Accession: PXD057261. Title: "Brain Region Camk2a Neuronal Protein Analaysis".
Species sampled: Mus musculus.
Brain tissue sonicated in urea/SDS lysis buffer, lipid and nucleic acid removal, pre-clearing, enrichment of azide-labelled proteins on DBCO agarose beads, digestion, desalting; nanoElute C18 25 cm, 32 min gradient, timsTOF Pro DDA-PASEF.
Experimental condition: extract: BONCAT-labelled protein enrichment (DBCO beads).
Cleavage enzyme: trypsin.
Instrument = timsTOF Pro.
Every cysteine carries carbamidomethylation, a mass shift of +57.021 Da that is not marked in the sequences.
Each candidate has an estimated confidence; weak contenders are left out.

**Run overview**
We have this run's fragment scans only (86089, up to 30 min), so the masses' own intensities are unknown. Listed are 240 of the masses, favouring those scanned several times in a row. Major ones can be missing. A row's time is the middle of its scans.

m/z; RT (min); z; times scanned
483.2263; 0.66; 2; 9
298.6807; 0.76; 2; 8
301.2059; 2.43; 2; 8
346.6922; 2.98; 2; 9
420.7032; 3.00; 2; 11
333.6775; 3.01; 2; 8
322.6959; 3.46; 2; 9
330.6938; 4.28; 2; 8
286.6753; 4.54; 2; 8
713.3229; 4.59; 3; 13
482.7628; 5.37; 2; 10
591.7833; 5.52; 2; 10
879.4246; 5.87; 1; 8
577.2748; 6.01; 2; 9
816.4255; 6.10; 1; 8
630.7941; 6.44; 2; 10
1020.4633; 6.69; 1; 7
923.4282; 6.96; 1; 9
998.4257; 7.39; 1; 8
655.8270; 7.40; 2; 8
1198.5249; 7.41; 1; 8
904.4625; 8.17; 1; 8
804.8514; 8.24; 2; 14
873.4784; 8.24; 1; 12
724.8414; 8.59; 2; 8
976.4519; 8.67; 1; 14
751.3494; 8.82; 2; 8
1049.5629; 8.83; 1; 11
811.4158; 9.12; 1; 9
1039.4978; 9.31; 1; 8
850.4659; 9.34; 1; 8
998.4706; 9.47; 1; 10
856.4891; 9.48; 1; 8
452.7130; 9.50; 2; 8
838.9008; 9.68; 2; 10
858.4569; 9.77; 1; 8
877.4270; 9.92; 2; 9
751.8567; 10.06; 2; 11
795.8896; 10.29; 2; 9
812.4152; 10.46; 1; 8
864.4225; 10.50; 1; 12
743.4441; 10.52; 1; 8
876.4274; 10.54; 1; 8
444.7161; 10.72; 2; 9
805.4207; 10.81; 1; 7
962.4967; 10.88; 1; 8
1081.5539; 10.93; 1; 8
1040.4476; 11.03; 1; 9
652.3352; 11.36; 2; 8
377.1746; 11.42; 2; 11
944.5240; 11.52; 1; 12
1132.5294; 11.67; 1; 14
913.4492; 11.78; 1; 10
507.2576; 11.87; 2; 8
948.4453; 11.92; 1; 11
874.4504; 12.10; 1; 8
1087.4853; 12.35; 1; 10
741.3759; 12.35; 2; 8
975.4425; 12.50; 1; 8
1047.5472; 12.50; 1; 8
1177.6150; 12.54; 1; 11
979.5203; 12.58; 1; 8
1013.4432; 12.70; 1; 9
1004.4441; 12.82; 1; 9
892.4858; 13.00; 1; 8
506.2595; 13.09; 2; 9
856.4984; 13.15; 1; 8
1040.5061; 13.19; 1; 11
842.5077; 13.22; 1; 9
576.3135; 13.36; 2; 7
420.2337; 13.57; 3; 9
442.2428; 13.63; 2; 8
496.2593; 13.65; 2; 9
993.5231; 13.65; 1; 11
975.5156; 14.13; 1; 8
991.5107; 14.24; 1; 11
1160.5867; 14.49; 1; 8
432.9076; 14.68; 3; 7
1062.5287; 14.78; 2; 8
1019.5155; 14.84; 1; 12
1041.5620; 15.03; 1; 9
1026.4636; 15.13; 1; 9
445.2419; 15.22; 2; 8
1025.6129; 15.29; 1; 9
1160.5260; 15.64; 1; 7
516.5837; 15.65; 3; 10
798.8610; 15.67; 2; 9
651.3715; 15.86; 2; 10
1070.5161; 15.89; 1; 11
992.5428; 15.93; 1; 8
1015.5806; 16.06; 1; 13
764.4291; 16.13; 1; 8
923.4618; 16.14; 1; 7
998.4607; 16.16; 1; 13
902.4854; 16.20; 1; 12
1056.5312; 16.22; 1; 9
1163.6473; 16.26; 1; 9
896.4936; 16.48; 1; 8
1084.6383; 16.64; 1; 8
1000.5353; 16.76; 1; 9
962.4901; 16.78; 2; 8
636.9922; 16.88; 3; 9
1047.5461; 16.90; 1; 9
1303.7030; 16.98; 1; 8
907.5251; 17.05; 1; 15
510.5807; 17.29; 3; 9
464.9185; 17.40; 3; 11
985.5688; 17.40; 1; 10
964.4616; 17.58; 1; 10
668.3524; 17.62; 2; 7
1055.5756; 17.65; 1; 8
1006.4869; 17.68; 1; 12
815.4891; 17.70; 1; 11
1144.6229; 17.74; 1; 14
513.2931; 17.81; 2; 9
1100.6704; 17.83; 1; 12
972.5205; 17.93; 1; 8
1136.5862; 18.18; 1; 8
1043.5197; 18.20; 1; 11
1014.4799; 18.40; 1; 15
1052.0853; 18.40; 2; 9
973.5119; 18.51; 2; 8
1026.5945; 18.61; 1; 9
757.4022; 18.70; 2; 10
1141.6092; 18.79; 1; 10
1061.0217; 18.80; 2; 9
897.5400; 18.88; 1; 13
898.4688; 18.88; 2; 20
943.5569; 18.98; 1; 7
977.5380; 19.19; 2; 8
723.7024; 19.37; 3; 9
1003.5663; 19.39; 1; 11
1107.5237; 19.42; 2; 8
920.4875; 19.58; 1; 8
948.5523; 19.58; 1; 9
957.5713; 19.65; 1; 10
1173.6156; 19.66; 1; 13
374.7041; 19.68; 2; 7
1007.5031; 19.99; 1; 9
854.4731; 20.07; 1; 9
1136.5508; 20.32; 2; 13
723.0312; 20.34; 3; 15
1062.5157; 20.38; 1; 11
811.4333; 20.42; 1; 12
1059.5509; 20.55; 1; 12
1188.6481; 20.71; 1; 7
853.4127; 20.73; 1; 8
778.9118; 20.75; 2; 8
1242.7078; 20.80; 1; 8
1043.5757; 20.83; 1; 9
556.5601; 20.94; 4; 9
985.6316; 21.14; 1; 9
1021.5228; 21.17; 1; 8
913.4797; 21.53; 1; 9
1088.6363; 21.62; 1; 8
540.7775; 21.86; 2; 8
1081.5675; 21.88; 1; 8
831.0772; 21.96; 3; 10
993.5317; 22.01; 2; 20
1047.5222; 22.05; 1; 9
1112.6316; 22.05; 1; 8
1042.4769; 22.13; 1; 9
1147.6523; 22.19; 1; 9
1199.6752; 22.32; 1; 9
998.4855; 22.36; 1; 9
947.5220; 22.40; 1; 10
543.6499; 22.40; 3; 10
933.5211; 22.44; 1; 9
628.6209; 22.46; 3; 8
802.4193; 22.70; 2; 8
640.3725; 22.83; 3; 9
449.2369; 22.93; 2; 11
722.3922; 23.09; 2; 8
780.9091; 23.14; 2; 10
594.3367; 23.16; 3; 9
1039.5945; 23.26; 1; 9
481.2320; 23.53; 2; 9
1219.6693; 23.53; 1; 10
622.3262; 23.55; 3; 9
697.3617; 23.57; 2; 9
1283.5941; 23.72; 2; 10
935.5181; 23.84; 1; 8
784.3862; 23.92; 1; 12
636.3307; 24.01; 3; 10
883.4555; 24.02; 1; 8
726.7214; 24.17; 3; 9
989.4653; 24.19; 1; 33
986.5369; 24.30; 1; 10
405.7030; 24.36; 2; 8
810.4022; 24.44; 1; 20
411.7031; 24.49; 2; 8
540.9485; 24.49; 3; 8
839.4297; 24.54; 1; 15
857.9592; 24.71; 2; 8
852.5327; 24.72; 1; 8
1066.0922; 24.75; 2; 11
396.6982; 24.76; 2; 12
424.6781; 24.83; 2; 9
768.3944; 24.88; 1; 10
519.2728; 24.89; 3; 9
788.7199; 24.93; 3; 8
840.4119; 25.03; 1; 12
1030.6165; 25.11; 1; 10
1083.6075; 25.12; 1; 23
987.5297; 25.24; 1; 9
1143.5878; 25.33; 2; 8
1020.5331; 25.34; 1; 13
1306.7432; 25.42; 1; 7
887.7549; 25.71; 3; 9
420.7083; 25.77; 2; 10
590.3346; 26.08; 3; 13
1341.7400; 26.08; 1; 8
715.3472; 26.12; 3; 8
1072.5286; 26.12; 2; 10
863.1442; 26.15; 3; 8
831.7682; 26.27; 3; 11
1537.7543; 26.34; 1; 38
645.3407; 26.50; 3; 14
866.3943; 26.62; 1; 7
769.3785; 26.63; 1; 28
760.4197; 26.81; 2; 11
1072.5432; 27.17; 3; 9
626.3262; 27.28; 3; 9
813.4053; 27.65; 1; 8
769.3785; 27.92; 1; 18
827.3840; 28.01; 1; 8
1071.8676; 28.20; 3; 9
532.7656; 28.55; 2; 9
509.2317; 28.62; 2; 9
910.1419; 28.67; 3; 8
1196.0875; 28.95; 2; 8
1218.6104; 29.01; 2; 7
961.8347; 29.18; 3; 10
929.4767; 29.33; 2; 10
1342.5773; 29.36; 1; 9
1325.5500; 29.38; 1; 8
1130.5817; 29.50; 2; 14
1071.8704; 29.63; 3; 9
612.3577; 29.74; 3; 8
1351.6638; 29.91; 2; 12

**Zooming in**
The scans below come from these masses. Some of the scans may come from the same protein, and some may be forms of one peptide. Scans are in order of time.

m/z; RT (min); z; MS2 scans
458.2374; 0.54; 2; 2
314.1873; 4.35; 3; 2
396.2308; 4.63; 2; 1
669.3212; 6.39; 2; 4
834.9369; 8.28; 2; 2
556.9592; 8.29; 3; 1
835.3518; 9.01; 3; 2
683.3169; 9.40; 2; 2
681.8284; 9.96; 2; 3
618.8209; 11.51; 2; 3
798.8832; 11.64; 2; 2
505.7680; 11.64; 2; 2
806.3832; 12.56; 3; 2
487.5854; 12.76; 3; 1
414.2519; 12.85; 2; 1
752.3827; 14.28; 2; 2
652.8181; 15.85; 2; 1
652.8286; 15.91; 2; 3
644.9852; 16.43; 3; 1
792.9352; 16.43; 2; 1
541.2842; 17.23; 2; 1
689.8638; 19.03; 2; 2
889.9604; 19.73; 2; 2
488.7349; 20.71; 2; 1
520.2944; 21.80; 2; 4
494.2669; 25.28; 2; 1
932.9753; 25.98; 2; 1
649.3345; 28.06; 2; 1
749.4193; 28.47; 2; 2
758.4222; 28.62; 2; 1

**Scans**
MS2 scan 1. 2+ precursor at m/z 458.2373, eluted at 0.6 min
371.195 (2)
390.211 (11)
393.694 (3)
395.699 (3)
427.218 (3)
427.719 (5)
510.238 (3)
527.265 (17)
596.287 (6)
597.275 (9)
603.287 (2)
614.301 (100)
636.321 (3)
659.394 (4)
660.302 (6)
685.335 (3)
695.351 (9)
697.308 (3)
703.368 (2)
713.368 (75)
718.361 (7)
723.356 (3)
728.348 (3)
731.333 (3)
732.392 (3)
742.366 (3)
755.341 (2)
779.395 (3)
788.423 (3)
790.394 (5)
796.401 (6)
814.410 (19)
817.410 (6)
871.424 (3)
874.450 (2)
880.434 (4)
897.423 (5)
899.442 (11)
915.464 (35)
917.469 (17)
Ranked matches:
  TTVSHNTR: 99%
Protein: NADH-cytochrome b5 reductase 1 (Cyb5r1, Q9DB73)
Labelled peaks: 614.30 [y5] | 713.37 [y6] | 915.46 [parent] | 814.41 [y7] | 527.27 [y4] | 390.21 [y3] | 597.28 [y5-NH3] | 695.35 [y6-H2O] | 596.29 [y5-H2O] | 796.40 [y7-H2O] | 723.36 [b7-H2O] | 510.24 [y4-NH3] | 371.20 [b4-H2O]

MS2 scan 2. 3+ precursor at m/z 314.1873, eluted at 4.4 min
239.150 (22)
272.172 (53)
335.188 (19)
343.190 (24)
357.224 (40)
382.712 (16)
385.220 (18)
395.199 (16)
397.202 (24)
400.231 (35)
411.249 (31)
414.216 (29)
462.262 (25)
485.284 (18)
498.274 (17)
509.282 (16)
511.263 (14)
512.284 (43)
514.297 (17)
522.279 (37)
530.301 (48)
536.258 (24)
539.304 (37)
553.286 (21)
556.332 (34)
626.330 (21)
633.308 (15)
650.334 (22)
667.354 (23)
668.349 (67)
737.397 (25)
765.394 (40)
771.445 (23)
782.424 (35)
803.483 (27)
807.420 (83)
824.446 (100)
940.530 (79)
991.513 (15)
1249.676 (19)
Ranked matches:
  VREQRPR: 98%
Protein: Ras GTPase-activating protein-binding protein 2 (G3bp2, P97379)
Labelled peaks: 824.45 [y6-NH3] | 668.35 [y5-NH3] | 272.17 [y2] | 357.22 [a3] | 539.30 [y4-NH3] | 556.33 [y4] | 411.25 [y3-NH3] | 343.19 [y5^2] | 239.15 [b2-NH3] | 385.22 [b3] | 511.26 [int(EQRP)]

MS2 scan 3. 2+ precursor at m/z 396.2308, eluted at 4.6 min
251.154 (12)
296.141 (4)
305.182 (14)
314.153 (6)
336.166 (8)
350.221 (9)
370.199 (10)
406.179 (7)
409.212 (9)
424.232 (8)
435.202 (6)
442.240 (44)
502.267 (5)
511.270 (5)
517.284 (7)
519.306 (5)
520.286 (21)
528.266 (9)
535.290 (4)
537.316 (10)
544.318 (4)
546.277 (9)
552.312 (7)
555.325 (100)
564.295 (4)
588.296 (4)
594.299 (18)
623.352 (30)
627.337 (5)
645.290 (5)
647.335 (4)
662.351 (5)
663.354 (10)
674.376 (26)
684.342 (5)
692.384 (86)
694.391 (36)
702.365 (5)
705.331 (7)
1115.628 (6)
Ranked matches:
  VHLHGTK: 99%
Protein: Phosphatidylinositol-3-phosphate phosphatase MTMR7 (Mtmr7, Q9Z2C9)
Labelled peaks: 555.33 [y5] | 692.38 [y6] | 442.24 [y4] | 674.38 [y6-H2O] | 305.18 [y3] | 537.32 [y5-H2O] | 350.22 [b3] | 424.23 [y4-H2O] | 627.34 [b6-H2O]

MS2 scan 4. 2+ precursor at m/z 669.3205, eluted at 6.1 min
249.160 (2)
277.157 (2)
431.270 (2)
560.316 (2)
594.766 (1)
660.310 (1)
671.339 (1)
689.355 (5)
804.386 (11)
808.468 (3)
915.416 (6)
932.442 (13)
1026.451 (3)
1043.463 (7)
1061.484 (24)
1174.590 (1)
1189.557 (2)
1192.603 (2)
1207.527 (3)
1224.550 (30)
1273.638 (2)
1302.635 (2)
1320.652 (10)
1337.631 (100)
Ranked matches:
  IYEQDEEKQR: 99%
Protein: Glyoxalase domain-containing protein 4 (Glod4, Q9CPV4)
Labelled peaks: 1337.63 [parent] | 1224.55 [y9] | 1061.48 [y8] | 932.44 [y7] | 804.39 [y6] | 1043.46 [y8-H2O] | 915.42 [y7-NH3] | 689.36 [y5] | 1207.53 [y9-NH3] | 431.27 [y3] | 249.16 [a2] | 560.32 [y4] | 277.16 [b2] | 671.34 [y5-H2O] | 660.31 [parent-H2O^2]

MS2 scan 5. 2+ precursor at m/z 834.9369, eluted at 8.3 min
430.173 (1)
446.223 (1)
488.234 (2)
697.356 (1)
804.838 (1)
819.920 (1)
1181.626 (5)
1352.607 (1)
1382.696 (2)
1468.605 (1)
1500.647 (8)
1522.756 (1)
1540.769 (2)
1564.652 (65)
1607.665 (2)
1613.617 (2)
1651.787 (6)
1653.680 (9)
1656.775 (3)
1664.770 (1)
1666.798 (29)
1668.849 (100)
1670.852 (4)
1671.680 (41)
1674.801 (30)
Ranked matches:
  SRRPQVTLQDPDEK: 60%
Protein: NADH-cytochrome b5 reductase 1 (Cyb5r1, Q9DB73), if the peptide is right
Labelled peaks: 1181.63 [b10] | 488.23 [y4] | 697.36 [b12^2] | 1522.76 [b13]

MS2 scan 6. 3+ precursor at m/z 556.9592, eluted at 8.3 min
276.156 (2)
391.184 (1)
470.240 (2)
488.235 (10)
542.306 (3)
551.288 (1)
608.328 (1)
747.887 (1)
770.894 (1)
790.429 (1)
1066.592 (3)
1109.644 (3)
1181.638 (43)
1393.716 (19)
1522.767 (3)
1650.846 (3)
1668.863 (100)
Ranked matches:
  SRRPQVTLQDPDEK: 90%
Protein: NADH-cytochrome b5 reductase 1 (Cyb5r1, Q9DB73)
Labelled peaks: 1668.86 [parent] | 1181.64 [b10] | 1393.72 [b12] | 488.24 [y4] | 1522.77 [b13] | 276.16 [y2] | 551.29 [parent-NH3^3] | 391.18 [y3] | 608.33 [b5-NH3]

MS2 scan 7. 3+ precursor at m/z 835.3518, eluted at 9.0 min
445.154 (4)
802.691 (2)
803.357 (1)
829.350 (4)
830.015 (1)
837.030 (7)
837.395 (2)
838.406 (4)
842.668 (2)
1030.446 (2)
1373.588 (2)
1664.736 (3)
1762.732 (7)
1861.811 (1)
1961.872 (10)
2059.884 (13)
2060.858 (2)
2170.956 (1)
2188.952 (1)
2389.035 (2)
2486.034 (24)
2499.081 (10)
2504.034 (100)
Ranked matches:
  EGEEPTVYS(ph)DDEEPKDETARK: 25%
  EGEEPTVY(ph)SDDEEPKDETARK: 15%
  EGEEPTVYSDDEEPKDET(ph)ARK: 15%
Protein: Membrane-associated progesterone receptor component 1 (Pgrmc1, O55022), if the peptide is right
Labelled peaks (best match): 2504.03 [parent] | 2059.88 [y17] | 1961.87 [y17-H3PO4] | 1762.73 [y14] | 445.15 [b4] | 829.35 [parent-H2O^3] | 1664.74 [y14-H3PO4] | 802.69 [parent-H3PO4^3] | 1030.45 [y17^2] | 2170.96 [y18-H2O] | 1861.81 [y15] | 2188.95 [y18]

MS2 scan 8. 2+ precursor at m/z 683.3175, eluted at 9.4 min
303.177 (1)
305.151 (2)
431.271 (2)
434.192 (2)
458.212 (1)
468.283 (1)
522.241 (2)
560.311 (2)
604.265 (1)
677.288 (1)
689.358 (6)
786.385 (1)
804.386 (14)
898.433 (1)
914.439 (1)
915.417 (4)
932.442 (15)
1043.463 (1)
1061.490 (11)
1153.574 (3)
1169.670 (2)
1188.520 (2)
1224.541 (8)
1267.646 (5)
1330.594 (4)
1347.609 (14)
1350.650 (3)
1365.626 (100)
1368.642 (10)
Relative to scan 4, the neutral mass is about 27.99 Da heavier. The peaks in common include scan 4's y3, y4, y5, y6, y7, y8 and y9. Moved by the same mass: that scan's b2 to 305.15.
Ranked matches:
  (fo)-IYEQDEEKQR: 85%
Protein: Glyoxalase domain-containing protein 4 (Glod4, Q9CPV4)
Labelled peaks: 1365.63 [parent] | 932.44 [y7] | 804.39 [y6] | 1061.49 [y8] | 1224.54 [y9] | 689.36 [y5] | 915.42 [y7-NH3] | 522.24 [y8-H2O^2] | 434.19 [b3] | 431.27 [y3] | 305.15 [b2] | 560.31 [y4] | 1043.46 [y8-H2O] | 303.18 [y2] | 604.27 [y9-NH3^2] | 458.21 [y7-NH3^2] | 786.39 [y6-H2O] | 914.44 [y7-H2O] | 677.29 [b5]

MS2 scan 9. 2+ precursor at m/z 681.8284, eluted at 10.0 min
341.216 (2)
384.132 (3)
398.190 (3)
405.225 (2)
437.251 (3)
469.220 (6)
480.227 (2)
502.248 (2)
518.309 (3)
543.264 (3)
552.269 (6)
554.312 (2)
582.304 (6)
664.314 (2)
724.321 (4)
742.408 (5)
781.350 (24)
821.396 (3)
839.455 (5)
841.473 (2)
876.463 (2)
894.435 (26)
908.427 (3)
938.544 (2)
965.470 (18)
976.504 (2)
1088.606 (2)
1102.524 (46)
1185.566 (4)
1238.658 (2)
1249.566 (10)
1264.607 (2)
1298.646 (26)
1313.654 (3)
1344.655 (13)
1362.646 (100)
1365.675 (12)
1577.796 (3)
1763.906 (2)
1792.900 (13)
Ranked matches:
  LM(ox)HAIGGDDYVR: 99%
Protein: Prenylcysteine oxidase 1 (Pcyox1, Q9CQF9)
Labelled peaks: 1362.65 [parent] | 1102.52 [y10] | 894.44 [y8] | 781.35 [y7] | 965.47 [y9] | 1249.57 [y11] | 469.22 [b4] | 552.27 [y4] | 582.30 [b5] | 724.32 [y6] | 1185.57 [y11-CH4SO] | 437.25 [y3] | 543.26 [y10-NH3^2] | 518.31 [b5-CH4SO] | 398.19 [b3] | 405.23 [b4-CH4SO] | 554.31 [a5]

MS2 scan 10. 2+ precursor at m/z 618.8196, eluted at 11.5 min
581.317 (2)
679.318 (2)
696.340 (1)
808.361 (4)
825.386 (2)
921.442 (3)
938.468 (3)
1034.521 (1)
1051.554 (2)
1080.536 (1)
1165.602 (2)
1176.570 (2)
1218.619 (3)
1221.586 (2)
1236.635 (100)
Ranked matches:
  ANILEDSYRR: 99%
Protein: E3 ubiquitin-protein ligase NEDD4 (Nedd4, P46935)
Labelled peaks: 1236.64 [parent] | 808.36 [y6-NH3] | 921.44 [y7-NH3] | 938.47 [y7] | 825.39 [y6] | 581.32 [y4] | 1051.55 [y8] | 679.32 [y5-NH3] | 1165.60 [y9] | 696.34 [y5] | 1034.52 [y8-NH3]

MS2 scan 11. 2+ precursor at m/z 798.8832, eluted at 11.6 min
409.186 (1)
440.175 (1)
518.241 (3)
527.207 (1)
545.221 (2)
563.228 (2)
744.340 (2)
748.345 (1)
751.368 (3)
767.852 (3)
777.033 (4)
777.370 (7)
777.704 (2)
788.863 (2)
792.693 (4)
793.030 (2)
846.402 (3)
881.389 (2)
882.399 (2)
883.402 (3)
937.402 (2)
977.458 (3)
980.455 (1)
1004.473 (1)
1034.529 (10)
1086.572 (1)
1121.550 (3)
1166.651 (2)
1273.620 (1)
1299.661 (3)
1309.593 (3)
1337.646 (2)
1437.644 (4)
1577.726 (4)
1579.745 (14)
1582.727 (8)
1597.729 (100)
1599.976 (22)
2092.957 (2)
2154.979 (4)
Ranked matches:
  GTTSESPSVTQLSM(ox)R: 90%
Protein: Nuclear receptor coactivator 7 (Ncoa7, Q6DFV7)
Labelled peaks: 1034.53 [y9] | 1121.55 [y10] | 751.37 [y6] | 1337.65 [y12] | 545.22 [b6-H2O] | 563.23 [b6] | 409.19 [y3]
Likely interfering peptide: THM(ox)QDLKDVTNNVHYENYR (3+, m/z 798.37): 881.39 [y6] | 980.46 [y7] | 1309.59 [y10] | 2154.98 [y17]

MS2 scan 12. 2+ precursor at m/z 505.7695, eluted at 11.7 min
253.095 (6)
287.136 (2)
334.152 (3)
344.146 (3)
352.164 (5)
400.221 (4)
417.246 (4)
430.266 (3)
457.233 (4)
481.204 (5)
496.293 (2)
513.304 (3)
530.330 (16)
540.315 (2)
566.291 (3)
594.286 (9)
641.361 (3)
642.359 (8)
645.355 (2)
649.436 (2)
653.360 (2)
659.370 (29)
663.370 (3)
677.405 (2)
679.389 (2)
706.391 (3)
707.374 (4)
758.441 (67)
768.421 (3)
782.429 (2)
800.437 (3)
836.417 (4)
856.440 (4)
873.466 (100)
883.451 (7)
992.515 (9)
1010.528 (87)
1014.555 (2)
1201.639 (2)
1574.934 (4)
Ranked matches:
  HDVELLER: 99%
Protein: Aspartate beta-hydroxylase domain-containing protein 2 (Asphd2, Q80VP9)
Labelled peaks: 873.47 [y7] | 1010.53 [parent] | 758.44 [y6] | 659.37 [y5] | 530.33 [y4] | 594.29 [b5] | 253.10 [b2] | 481.20 [b4] | 352.16 [b3] | 707.37 [b6] | 457.23 [int(DVEL)] | 417.25 [y3] | 836.42 [b7] | 856.44 [y7-NH3] | 400.22 [y3-NH3] | 344.15 [int(DVE)] | 641.36 [y5-H2O] | 334.15 [b3-H2O] | 566.29 [a5] | 513.30 [y4-NH3] | 287.14 [y2-NH3]

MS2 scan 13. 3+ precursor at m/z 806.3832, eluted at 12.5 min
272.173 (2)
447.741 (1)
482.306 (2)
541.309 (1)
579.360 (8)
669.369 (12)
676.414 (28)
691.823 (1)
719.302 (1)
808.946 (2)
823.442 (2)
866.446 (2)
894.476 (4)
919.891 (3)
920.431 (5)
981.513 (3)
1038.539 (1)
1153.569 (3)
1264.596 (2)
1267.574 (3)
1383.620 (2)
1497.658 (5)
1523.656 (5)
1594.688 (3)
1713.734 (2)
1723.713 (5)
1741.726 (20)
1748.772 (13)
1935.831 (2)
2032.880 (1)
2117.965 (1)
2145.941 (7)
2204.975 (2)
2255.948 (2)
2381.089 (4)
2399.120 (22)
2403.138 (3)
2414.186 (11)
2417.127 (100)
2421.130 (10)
Ranked matches:
  IVRGDQPGASGDNDDDEPPPLPR: 99%
Protein: Membrane-associated progesterone receptor component 1 (Pgrmc1, O55022)
Labelled peaks: 2417.13 [parent] | 676.41 [y6] | 1741.73 [b17] | 1748.77 [y17] | 669.37 [b6] | 579.36 [y5] | 2145.94 [b21] | 1523.66 [y14] | 1497.66 [b15] | 1723.71 [b17-H2O] | 894.48 [b9] | 981.51 [b10] | 1594.69 [y15] | 919.89 [b18^2] | 1153.57 [b12] | 1264.60 [y11] | 482.31 [y4] | 823.44 [b8] | 2204.98 [y21] | 1935.83 [b19] | 1713.73 [a17] | 272.17 [y2] | 691.82 [b14^2] | 2117.97 [a21] | 1038.54 [b11] | 2032.88 [b20] | 447.74 [b9^2] | 541.31 [b5]

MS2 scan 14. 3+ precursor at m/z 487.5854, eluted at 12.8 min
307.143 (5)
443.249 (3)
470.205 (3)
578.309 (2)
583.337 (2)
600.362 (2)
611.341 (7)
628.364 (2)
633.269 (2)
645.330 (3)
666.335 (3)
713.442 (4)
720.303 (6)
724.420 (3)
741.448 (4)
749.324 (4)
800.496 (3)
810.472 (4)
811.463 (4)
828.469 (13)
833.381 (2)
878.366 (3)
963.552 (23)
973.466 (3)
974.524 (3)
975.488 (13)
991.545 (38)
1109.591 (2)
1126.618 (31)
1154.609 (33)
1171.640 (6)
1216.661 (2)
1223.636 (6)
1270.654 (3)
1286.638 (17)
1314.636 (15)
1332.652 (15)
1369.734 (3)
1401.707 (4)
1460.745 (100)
Ranked matches:
  RRFPALSYYCK: 99%
Protein: Phosphatidylinositol-3-phosphate phosphatase MTMR7 (Mtmr7, Q9Z2C9)
Labelled peaks: 1460.75 [parent] | 991.55 [b8] | 1154.61 [b9] | 1126.62 [a9] | 963.55 [a8] | 1286.64 [y10-H2O] | 1314.64 [b10] | 828.47 [b7] | 611.34 [b5-NH3] | 720.30 [y5] | 307.14 [y2] | 741.45 [b6] | 811.46 [b7-NH3] | 810.47 [b7-H2O] | 443.25 [b3-NH3] | 470.21 [y3] | 974.52 [b8-NH3] | 724.42 [b6-NH3] | 633.27 [y4] | 833.38 [y6] | 628.36 [b5]

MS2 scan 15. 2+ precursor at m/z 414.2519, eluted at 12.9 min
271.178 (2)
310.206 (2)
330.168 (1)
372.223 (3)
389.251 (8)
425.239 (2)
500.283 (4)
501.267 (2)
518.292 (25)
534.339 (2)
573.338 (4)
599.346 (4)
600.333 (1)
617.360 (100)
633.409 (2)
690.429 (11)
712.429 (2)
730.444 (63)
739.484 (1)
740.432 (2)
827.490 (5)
Ranked matches:
  PLVEKNK: 90%
Labelled peaks: 617.36 [y5] | 730.44 [y6] | 518.29 [y4] | 389.25 [y3] | 599.35 [y5-H2O] | 500.28 [y4-H2O] | 372.22 [y3-NH3] | 501.27 [y4-NH3] | 712.43 [y6-H2O] | 600.33 [y5-NH3]

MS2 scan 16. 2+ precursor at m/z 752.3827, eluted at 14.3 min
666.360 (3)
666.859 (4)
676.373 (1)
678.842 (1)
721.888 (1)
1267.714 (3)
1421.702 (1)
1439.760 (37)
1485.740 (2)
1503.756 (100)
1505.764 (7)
Ranked matches:
  GDAAVREELM(ox)AAVR: 60%
Protein: 26S proteasome non-ATPase regulatory subunit 6 (Psmd6, Q99JI4), if the peptide is right
Labelled peaks: 1503.76 [parent] | 666.86 [y12^2 13C] | 1267.71 [y12-CH4SO] | 666.36 [y12^2] | 676.37 [y6]

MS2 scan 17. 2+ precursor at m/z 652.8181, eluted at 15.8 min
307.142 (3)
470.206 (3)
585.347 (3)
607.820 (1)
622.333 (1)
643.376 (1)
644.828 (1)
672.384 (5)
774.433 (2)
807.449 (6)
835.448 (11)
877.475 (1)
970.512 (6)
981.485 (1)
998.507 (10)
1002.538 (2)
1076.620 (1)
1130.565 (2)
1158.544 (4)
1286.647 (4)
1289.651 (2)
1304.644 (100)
Relative to scan 14, this peptide measures about 156.11 Da lighter. Shared peaks include scan 14's y2 and y3. Moved by the same mass: scan 14's b6 to 585.35 (b5 here), b8 to 835.45 (b7 here), b9 to 998.51 (b8 here), b10 to 1158.54 (b9 here).
Ranked matches:
  RFPALSYYCK: 90%
Protein: Phosphatidylinositol-3-phosphate phosphatase MTMR7 (Mtmr7, Q9Z2C9)
Labelled peaks: 1304.64 [parent] | 835.45 [b7] | 998.51 [b8] | 970.51 [a8] | 807.45 [a7] | 672.38 [b6] | 1158.54 [b9] | 585.35 [b5] | 307.14 [y2] | 470.21 [y3] | 981.49 [b8-NH3]

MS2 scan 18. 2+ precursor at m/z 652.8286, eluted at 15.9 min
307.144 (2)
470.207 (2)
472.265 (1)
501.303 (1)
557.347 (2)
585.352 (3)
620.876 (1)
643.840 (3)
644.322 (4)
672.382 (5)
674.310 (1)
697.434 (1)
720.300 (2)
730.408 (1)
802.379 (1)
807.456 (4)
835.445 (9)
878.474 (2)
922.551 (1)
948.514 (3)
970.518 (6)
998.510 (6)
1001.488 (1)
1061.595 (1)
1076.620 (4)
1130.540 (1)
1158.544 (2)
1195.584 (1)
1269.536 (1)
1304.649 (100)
Same precursor as scan 17 and at about the same time. The peaks in common include scan 17's b5, b6, b7, b8, b9, y2 and y3.
Ranked matches:
  RFPALSYYCK: 99%
Protein: Phosphatidylinositol-3-phosphate phosphatase MTMR7 (Mtmr7, Q9Z2C9)
Labelled peaks: 1304.65 [parent] | 835.45 [b7] | 998.51 [b8] | 970.52 [a8] | 672.38 [b6] | 807.46 [a7] | 585.35 [b5] | 307.14 [y2] | 720.30 [y5] | 470.21 [y3] | 1158.54 [b9] | 1130.54 [y9-H2O] | 472.27 [b4] | 1001.49 [y8]

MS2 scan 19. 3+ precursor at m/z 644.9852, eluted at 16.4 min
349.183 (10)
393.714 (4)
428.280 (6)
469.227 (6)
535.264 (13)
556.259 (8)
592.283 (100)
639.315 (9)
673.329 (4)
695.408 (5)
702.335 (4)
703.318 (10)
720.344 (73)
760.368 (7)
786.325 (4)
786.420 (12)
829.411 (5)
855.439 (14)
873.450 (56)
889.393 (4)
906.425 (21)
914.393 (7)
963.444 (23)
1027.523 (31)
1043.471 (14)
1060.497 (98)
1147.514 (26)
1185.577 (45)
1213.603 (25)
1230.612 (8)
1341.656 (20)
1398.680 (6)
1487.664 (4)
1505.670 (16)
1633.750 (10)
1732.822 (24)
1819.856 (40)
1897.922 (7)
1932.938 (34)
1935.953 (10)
Ranked matches:
  ISVKPTCSPGWQGWSSR: 99%
Protein: Calsyntenin-1 (Clstn1, Q9EPL2)
Labelled peaks: 592.28 [y5] | 1060.50 [y9] | 720.34 [y6] | 873.45 [b8] | 1819.86 [y16] | 1932.94 [parent] | 1027.52 [b10] | 1147.51 [y10] | 1213.60 [b11] | 1732.82 [y15] | 963.44 [y8] | 906.43 [y7] | 1341.66 [b12] | 1505.67 [y13] | 855.44 [b8-H2O] | 1043.47 [y9-NH3] | 535.26 [y4] | 786.42 [b7] | 349.18 [y3] | 703.32 [y6-NH3] | 1633.75 [y14] | 639.32 [parent-NH3^3] | 1398.68 [b13] | 428.28 [b4] | 702.34 [y6-H2O] | 889.39 [y7-NH3] | 1487.66 [y13-H2O] | 393.71 [b7^2]

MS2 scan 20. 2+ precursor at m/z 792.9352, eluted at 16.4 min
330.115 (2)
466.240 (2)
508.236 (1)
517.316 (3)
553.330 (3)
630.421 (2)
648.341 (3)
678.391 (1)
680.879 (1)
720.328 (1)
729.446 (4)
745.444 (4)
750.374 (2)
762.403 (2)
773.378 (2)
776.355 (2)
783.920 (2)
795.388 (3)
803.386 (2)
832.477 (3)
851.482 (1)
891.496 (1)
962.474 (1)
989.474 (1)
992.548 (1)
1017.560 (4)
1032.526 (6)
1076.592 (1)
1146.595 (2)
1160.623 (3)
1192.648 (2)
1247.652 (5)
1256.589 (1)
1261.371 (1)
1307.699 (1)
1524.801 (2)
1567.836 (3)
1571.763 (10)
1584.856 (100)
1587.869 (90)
Ranked matches:
  (pyro)-QLISKPLSSSVSNNK: 90%
Protein: YTH domain-containing protein 1 (Ythdc1, E9Q5K9)
Labelled peaks: 1584.86 [parent] | 1032.53 [y10] | 1247.65 [y12] | 553.33 [b5] | 1160.62 [y11] | 832.48 [b8-H2O] | 783.92 [parent-H2O^2] | 1192.65 [b12-H2O] | 680.88 [y13^2]

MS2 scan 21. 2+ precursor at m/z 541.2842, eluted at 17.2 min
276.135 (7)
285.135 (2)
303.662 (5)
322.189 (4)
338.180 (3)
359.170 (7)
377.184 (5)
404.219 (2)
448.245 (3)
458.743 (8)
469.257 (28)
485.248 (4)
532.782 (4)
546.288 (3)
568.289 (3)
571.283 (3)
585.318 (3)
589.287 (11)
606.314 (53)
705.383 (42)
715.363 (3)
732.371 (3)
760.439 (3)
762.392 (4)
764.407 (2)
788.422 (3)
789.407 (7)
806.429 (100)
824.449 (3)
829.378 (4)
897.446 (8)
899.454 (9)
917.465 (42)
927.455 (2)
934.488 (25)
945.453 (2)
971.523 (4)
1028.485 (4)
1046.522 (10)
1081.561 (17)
Ranked matches:
  FQTVHFFR: 99%
Protein: Glyoxalase domain-containing protein 4 (Glod4, Q9CPV4)
Labelled peaks: 806.43 [y6] | 606.31 [y4] | 917.47 [y7-NH3] | 705.38 [y5] | 469.26 [y3] | 934.49 [y7] | 1081.56 [parent] | 589.29 [y4-NH3] | 458.74 [y7-H2O^2] | 789.41 [y6-NH3] | 276.14 [b2] | 359.17 [b3-H2O] | 377.18 [b3] | 303.66 [y4^2] | 322.19 [y2] | 788.42 [y6-H2O] | 285.14 [int(HF)]

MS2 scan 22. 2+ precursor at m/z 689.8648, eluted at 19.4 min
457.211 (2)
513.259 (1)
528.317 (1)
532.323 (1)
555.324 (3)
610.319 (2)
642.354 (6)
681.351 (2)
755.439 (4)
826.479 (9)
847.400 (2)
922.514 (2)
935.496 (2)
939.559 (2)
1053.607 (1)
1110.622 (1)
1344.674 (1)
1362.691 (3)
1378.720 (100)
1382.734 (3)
Ranked matches:
  NRADYLNPLFR: 60%
Protein: Phosphatidylinositol-3-phosphate phosphatase MTMR7 (Mtmr7, Q9Z2C9), if the peptide is right
Labelled peaks: 1378.72 [parent] | 681.35 [parent-NH3^2] | 922.51 [y7] | 457.21 [b4] | 847.40 [b7] | 532.32 [y4]

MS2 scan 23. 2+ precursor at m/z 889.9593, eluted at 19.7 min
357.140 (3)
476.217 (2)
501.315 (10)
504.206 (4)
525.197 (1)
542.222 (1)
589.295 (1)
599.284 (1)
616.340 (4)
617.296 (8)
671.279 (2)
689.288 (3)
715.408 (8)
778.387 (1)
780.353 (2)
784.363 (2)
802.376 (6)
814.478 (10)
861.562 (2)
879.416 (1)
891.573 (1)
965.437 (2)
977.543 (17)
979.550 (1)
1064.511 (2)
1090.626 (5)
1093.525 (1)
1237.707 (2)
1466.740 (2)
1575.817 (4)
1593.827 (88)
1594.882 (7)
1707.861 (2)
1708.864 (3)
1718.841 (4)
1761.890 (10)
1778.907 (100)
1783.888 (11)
Ranked matches:
  ANPGSDFIYVVDTRPK: 99%
Protein: Phosphatidylinositol-3-phosphate phosphatase MTMR7 (Mtmr7, Q9Z2C9)
Labelled peaks: 1778.91 [parent] | 1593.83 [y14] | 977.54 [y8] | 814.48 [y7] | 501.32 [y4] | 715.41 [y6] | 617.30 [int(PGSDFI)] | 802.38 [b8] | 1090.63 [y9] | 616.34 [y5] | 1575.82 [y14-H2O] | 504.21 [int(PGSDF)] | 1708.86 [y15 13C] | 689.29 [b7] | 357.14 [int(PGSD)] | 1237.71 [y10] | 965.44 [b9] | 1707.86 [y15] | 1064.51 [b10] | 671.28 [b7-H2O] | 784.36 [b8-H2O] | 525.20 [b6-NH3] | 542.22 [b6]

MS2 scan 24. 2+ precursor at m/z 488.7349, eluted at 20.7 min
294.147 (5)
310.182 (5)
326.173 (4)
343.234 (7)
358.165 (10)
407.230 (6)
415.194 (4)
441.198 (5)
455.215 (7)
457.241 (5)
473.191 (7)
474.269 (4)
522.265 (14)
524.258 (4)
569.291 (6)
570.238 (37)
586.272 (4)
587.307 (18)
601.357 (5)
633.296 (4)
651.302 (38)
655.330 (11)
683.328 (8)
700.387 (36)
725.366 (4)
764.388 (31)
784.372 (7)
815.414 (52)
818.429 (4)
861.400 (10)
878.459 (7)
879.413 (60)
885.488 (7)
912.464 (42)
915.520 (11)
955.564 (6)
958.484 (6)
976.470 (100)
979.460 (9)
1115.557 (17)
Ranked matches:
  PDLEDLM(ox)K: 99%
Protein: Glyoxalase domain-containing protein 4 (Glod4, Q9CPV4)
Labelled peaks: 976.47 [parent] | 879.41 [y7] | 815.41 [y7-CH4SO] | 651.30 [y5] | 570.24 [b5] | 700.39 [y6-CH4SO] | 764.39 [y6] | 587.31 [y5-CH4SO] | 522.27 [y4] | 655.33 [a6] | 861.40 [y7-H2O] | 683.33 [b6] | 455.22 [b4] | 343.23 [y3-CH4SO] | 473.19 [int(DLED)] | 407.23 [y3] | 294.15 [y2] | 326.17 [b3] | 633.30 [y5-H2O]

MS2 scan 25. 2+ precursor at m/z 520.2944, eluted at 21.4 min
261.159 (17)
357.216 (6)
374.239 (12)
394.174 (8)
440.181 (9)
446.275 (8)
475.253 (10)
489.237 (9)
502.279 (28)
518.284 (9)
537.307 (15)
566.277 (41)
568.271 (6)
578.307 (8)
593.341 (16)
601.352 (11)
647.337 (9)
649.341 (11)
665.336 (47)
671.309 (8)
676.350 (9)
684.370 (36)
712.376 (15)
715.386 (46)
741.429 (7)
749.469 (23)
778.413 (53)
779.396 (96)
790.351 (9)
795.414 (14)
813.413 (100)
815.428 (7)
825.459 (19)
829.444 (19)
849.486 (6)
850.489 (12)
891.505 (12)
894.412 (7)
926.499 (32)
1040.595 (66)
Ranked matches:
  LIEFYLNK: 99%
Protein: Nuclear receptor coactivator 7 (Ncoa7, Q6DFV7)
Labelled peaks: 813.41 [y6] | 684.37 [y5] | 926.50 [y7] | 261.16 [y2] | 537.31 [y4] | 795.41 [y6-H2O] | 374.24 [y3] | 440.18 [int(EFY)] | 357.22 [y3-NH3]

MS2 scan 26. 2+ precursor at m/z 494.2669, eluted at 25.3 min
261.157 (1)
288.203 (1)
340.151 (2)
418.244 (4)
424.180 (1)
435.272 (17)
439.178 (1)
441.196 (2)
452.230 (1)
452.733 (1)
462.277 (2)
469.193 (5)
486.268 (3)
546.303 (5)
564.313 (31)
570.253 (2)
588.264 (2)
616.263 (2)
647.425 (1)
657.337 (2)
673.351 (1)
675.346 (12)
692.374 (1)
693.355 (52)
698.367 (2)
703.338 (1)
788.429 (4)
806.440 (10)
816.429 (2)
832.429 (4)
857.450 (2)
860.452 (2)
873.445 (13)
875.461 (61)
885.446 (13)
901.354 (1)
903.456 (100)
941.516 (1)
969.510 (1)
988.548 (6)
Ranked matches: no peptide assigned

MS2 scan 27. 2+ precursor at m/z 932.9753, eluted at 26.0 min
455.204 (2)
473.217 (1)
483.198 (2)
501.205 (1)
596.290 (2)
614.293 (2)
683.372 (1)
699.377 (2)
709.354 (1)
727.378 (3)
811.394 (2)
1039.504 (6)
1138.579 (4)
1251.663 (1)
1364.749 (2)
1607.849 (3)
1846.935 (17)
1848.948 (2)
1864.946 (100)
Ranked matches:
  EQGWLLVDLSEEYKR: 90%
Protein: Phosphatidylinositol-3-phosphate phosphatase MTMR7 (Mtmr7, Q9Z2C9)
Labelled peaks: 1864.95 [parent] | 1039.50 [y8] | 1138.58 [y9] | 727.38 [b6] | 1607.85 [y13] | 811.39 [y6] | 596.29 [b5-H2O] | 614.29 [b5] | 483.20 [b4-H2O] | 1364.75 [y11] | 501.21 [b4] | 1251.66 [y10] | 473.22 [a4] | 709.35 [b6-H2O]

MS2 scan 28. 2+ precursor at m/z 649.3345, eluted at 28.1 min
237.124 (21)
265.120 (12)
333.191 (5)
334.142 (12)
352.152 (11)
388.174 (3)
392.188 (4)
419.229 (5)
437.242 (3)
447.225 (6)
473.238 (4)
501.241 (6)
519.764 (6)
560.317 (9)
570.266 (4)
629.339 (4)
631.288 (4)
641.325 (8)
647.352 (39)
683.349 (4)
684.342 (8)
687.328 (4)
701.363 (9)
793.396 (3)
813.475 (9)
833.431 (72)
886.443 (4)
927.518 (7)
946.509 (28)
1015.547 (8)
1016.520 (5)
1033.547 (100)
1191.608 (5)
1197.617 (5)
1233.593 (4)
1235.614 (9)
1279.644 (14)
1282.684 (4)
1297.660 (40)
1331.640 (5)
Ranked matches:
  TYSLWSNLWK: 99%
Protein: Phosphatidylinositol-3-phosphate phosphatase MTMR7 (Mtmr7, Q9Z2C9)
Labelled peaks: 1033.55 [y8] | 833.43 [y6] | 1297.66 [parent] | 647.35 [y5] | 946.51 [y7] | 237.12 [a2] | 265.12 [b2] | 334.14 [b3-H2O] | 352.15 [b3] | 560.32 [y4] | 1015.55 [y8-H2O] | 447.23 [b4-H2O] | 333.19 [y2] | 1016.52 [y8-NH3] | 629.34 [y5-H2O]

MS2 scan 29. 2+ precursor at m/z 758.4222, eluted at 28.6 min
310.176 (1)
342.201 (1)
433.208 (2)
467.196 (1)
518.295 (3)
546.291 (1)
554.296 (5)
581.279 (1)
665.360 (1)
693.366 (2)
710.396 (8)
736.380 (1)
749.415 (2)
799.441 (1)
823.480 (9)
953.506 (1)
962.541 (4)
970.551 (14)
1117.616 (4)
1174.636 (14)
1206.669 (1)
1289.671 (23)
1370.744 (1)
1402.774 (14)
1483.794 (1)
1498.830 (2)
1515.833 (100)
Ranked matches:
  LLDGFFIRPFYK: 99%
Protein: E3 ubiquitin-protein ligase NEDD4 (Nedd4, P46935) (or a close relative)
Labelled peaks: 1515.83 [parent] | 1289.67 [y10] | 970.55 [y7] | 1174.64 [y9] | 823.48 [y6] | 710.40 [y5] | 554.30 [y4] | 962.54 [b8] | 1117.62 [y8] | 518.30 [a5] | 693.37 [b6] | 749.42 [parent-H2O^2] | 433.21 [int(LDGF)] | 342.20 [b3] | 1206.67 [b10] | 665.36 [a6] | 310.18 [y2] | 546.29 [b5]

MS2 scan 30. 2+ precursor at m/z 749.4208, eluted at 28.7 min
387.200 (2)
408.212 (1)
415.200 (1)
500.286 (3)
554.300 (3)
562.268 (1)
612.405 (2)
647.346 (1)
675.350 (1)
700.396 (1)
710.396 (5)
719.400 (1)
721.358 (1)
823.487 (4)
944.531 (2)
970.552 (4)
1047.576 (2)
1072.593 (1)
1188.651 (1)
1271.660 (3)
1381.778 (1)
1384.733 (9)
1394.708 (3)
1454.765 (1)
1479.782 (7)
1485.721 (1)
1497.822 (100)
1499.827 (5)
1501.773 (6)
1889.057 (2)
Against scan 29, this peptide measures about 18.00 Da lighter. Recurring here: scan 29's y4, y5, y6 and y7. Shifted by that mass: scan 29's b6 to 675.35, b8 to 944.53, b10 to 1188.65, y10 to 1271.66.
Ranked matches:
  LLD(-h2o)GFFIRPFYK: 85%
Protein: E3 ubiquitin-protein ligase NEDD4 (Nedd4, P46935) (or a close relative)
Labelled peaks: 1497.82 [parent] | 1384.73 [y11] | 710.40 [y5] | 823.49 [y6] | 970.55 [y7] | 554.30 [y4] | 1271.66 [y10] | 944.53 [b8] | 1188.65 [b10] | 675.35 [b6]

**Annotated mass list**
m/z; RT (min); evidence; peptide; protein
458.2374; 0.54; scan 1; TTVSHNTR; Cyb5r1
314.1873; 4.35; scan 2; VREQRPR; G3bp2
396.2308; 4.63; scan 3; VHLHGTK; Mtmr7
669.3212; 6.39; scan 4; IYEQDEEKQR; Glod4
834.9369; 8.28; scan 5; SRRPQVTLQDPDEK (uncertain); Cyb5r1, if the peptide is right
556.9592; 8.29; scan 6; SRRPQVTLQDPDEK; Cyb5r1
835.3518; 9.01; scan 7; EGEEPTVYS(ph)DDEEPKDETARK (only a guess); Pgrmc1, if the peptide is right
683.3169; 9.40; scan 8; (fo)-IYEQDEEKQR; Glod4
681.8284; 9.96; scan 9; LM(ox)HAIGGDDYVR; Pcyox1
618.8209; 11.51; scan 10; ANILEDSYRR; Nedd4
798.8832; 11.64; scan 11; GTTSESPSVTQLSM(ox)R; Ncoa7
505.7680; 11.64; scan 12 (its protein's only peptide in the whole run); HDVELLER; Asphd2 (rests on one peptide)
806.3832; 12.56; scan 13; IVRGDQPGASGDNDDDEPPPLPR; Pgrmc1
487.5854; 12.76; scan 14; RRFPALSYYCK; Mtmr7
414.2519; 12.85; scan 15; PLVEKNK; -
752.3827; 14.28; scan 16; GDAAVREELM(ox)AAVR (uncertain); Psmd6, if the peptide is right
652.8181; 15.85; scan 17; RFPALSYYCK; Mtmr7
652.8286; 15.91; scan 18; RFPALSYYCK; Mtmr7
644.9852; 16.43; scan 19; ISVKPTCSPGWQGWSSR; Clstn1
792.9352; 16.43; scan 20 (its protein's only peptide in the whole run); (pyro)-QLISKPLSSSVSNNK; Ythdc1 (rests on one peptide)
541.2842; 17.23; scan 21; FQTVHFFR; Glod4
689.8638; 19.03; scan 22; NRADYLNPLFR (uncertain); Mtmr7, if the peptide is right
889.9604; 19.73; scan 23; ANPGSDFIYVVDTRPK; Mtmr7
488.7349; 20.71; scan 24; PDLEDLM(ox)K; Glod4
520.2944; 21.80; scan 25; LIEFYLNK; Ncoa7
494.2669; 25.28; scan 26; not assigned; -
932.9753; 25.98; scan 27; EQGWLLVDLSEEYKR; Mtmr7
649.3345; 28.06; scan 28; TYSLWSNLWK; Mtmr7
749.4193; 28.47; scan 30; LLD(-h2o)GFFIRPFYK; Nedd4 (or a close relative)
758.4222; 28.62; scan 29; LLDGFFIRPFYK; Nedd4 (or a close relative)

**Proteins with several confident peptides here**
- Scans 1 and 6: 2 peptides of NADH-cytochrome b5 reductase 1 (Cyb5r1, Q9DB73). These scans cover residues 33-46 and 55-62 of its 305 residues. Scan 5 may belong here too.
- Scans 3, 14, 17, 18, 23, 27 and 28: 6 peptides of Phosphatidylinositol-3-phosphate phosphatase MTMR7 (Mtmr7, Q9Z2C9). These scans cover residues 124-138, 186-196, 229-244, 456-465 and 548-554 of its 660 residues. Scan 22 may belong here too.
- Scans 4, 8, 21 and 24: 3 peptides of Glyoxalase domain-containing protein 4 (Glod4, Q9CPV4). These scans cover residues 17-24, 163-172 and 212-219 of its 298 residues.
- Scans 10, 29 and 30: 2 peptides of E3 ubiquitin-protein ligase NEDD4 (Nedd4, P46935). These scans cover residues 537-546 and 638-649 of its 887 residues. 1 of the peptides could also come from a close relative.
- Scans 11 and 25: 2 peptides of Nuclear receptor coactivator 7 (Ncoa7, Q6DFV7). These scans cover residues 384-398 and 520-527 of its 943 residues.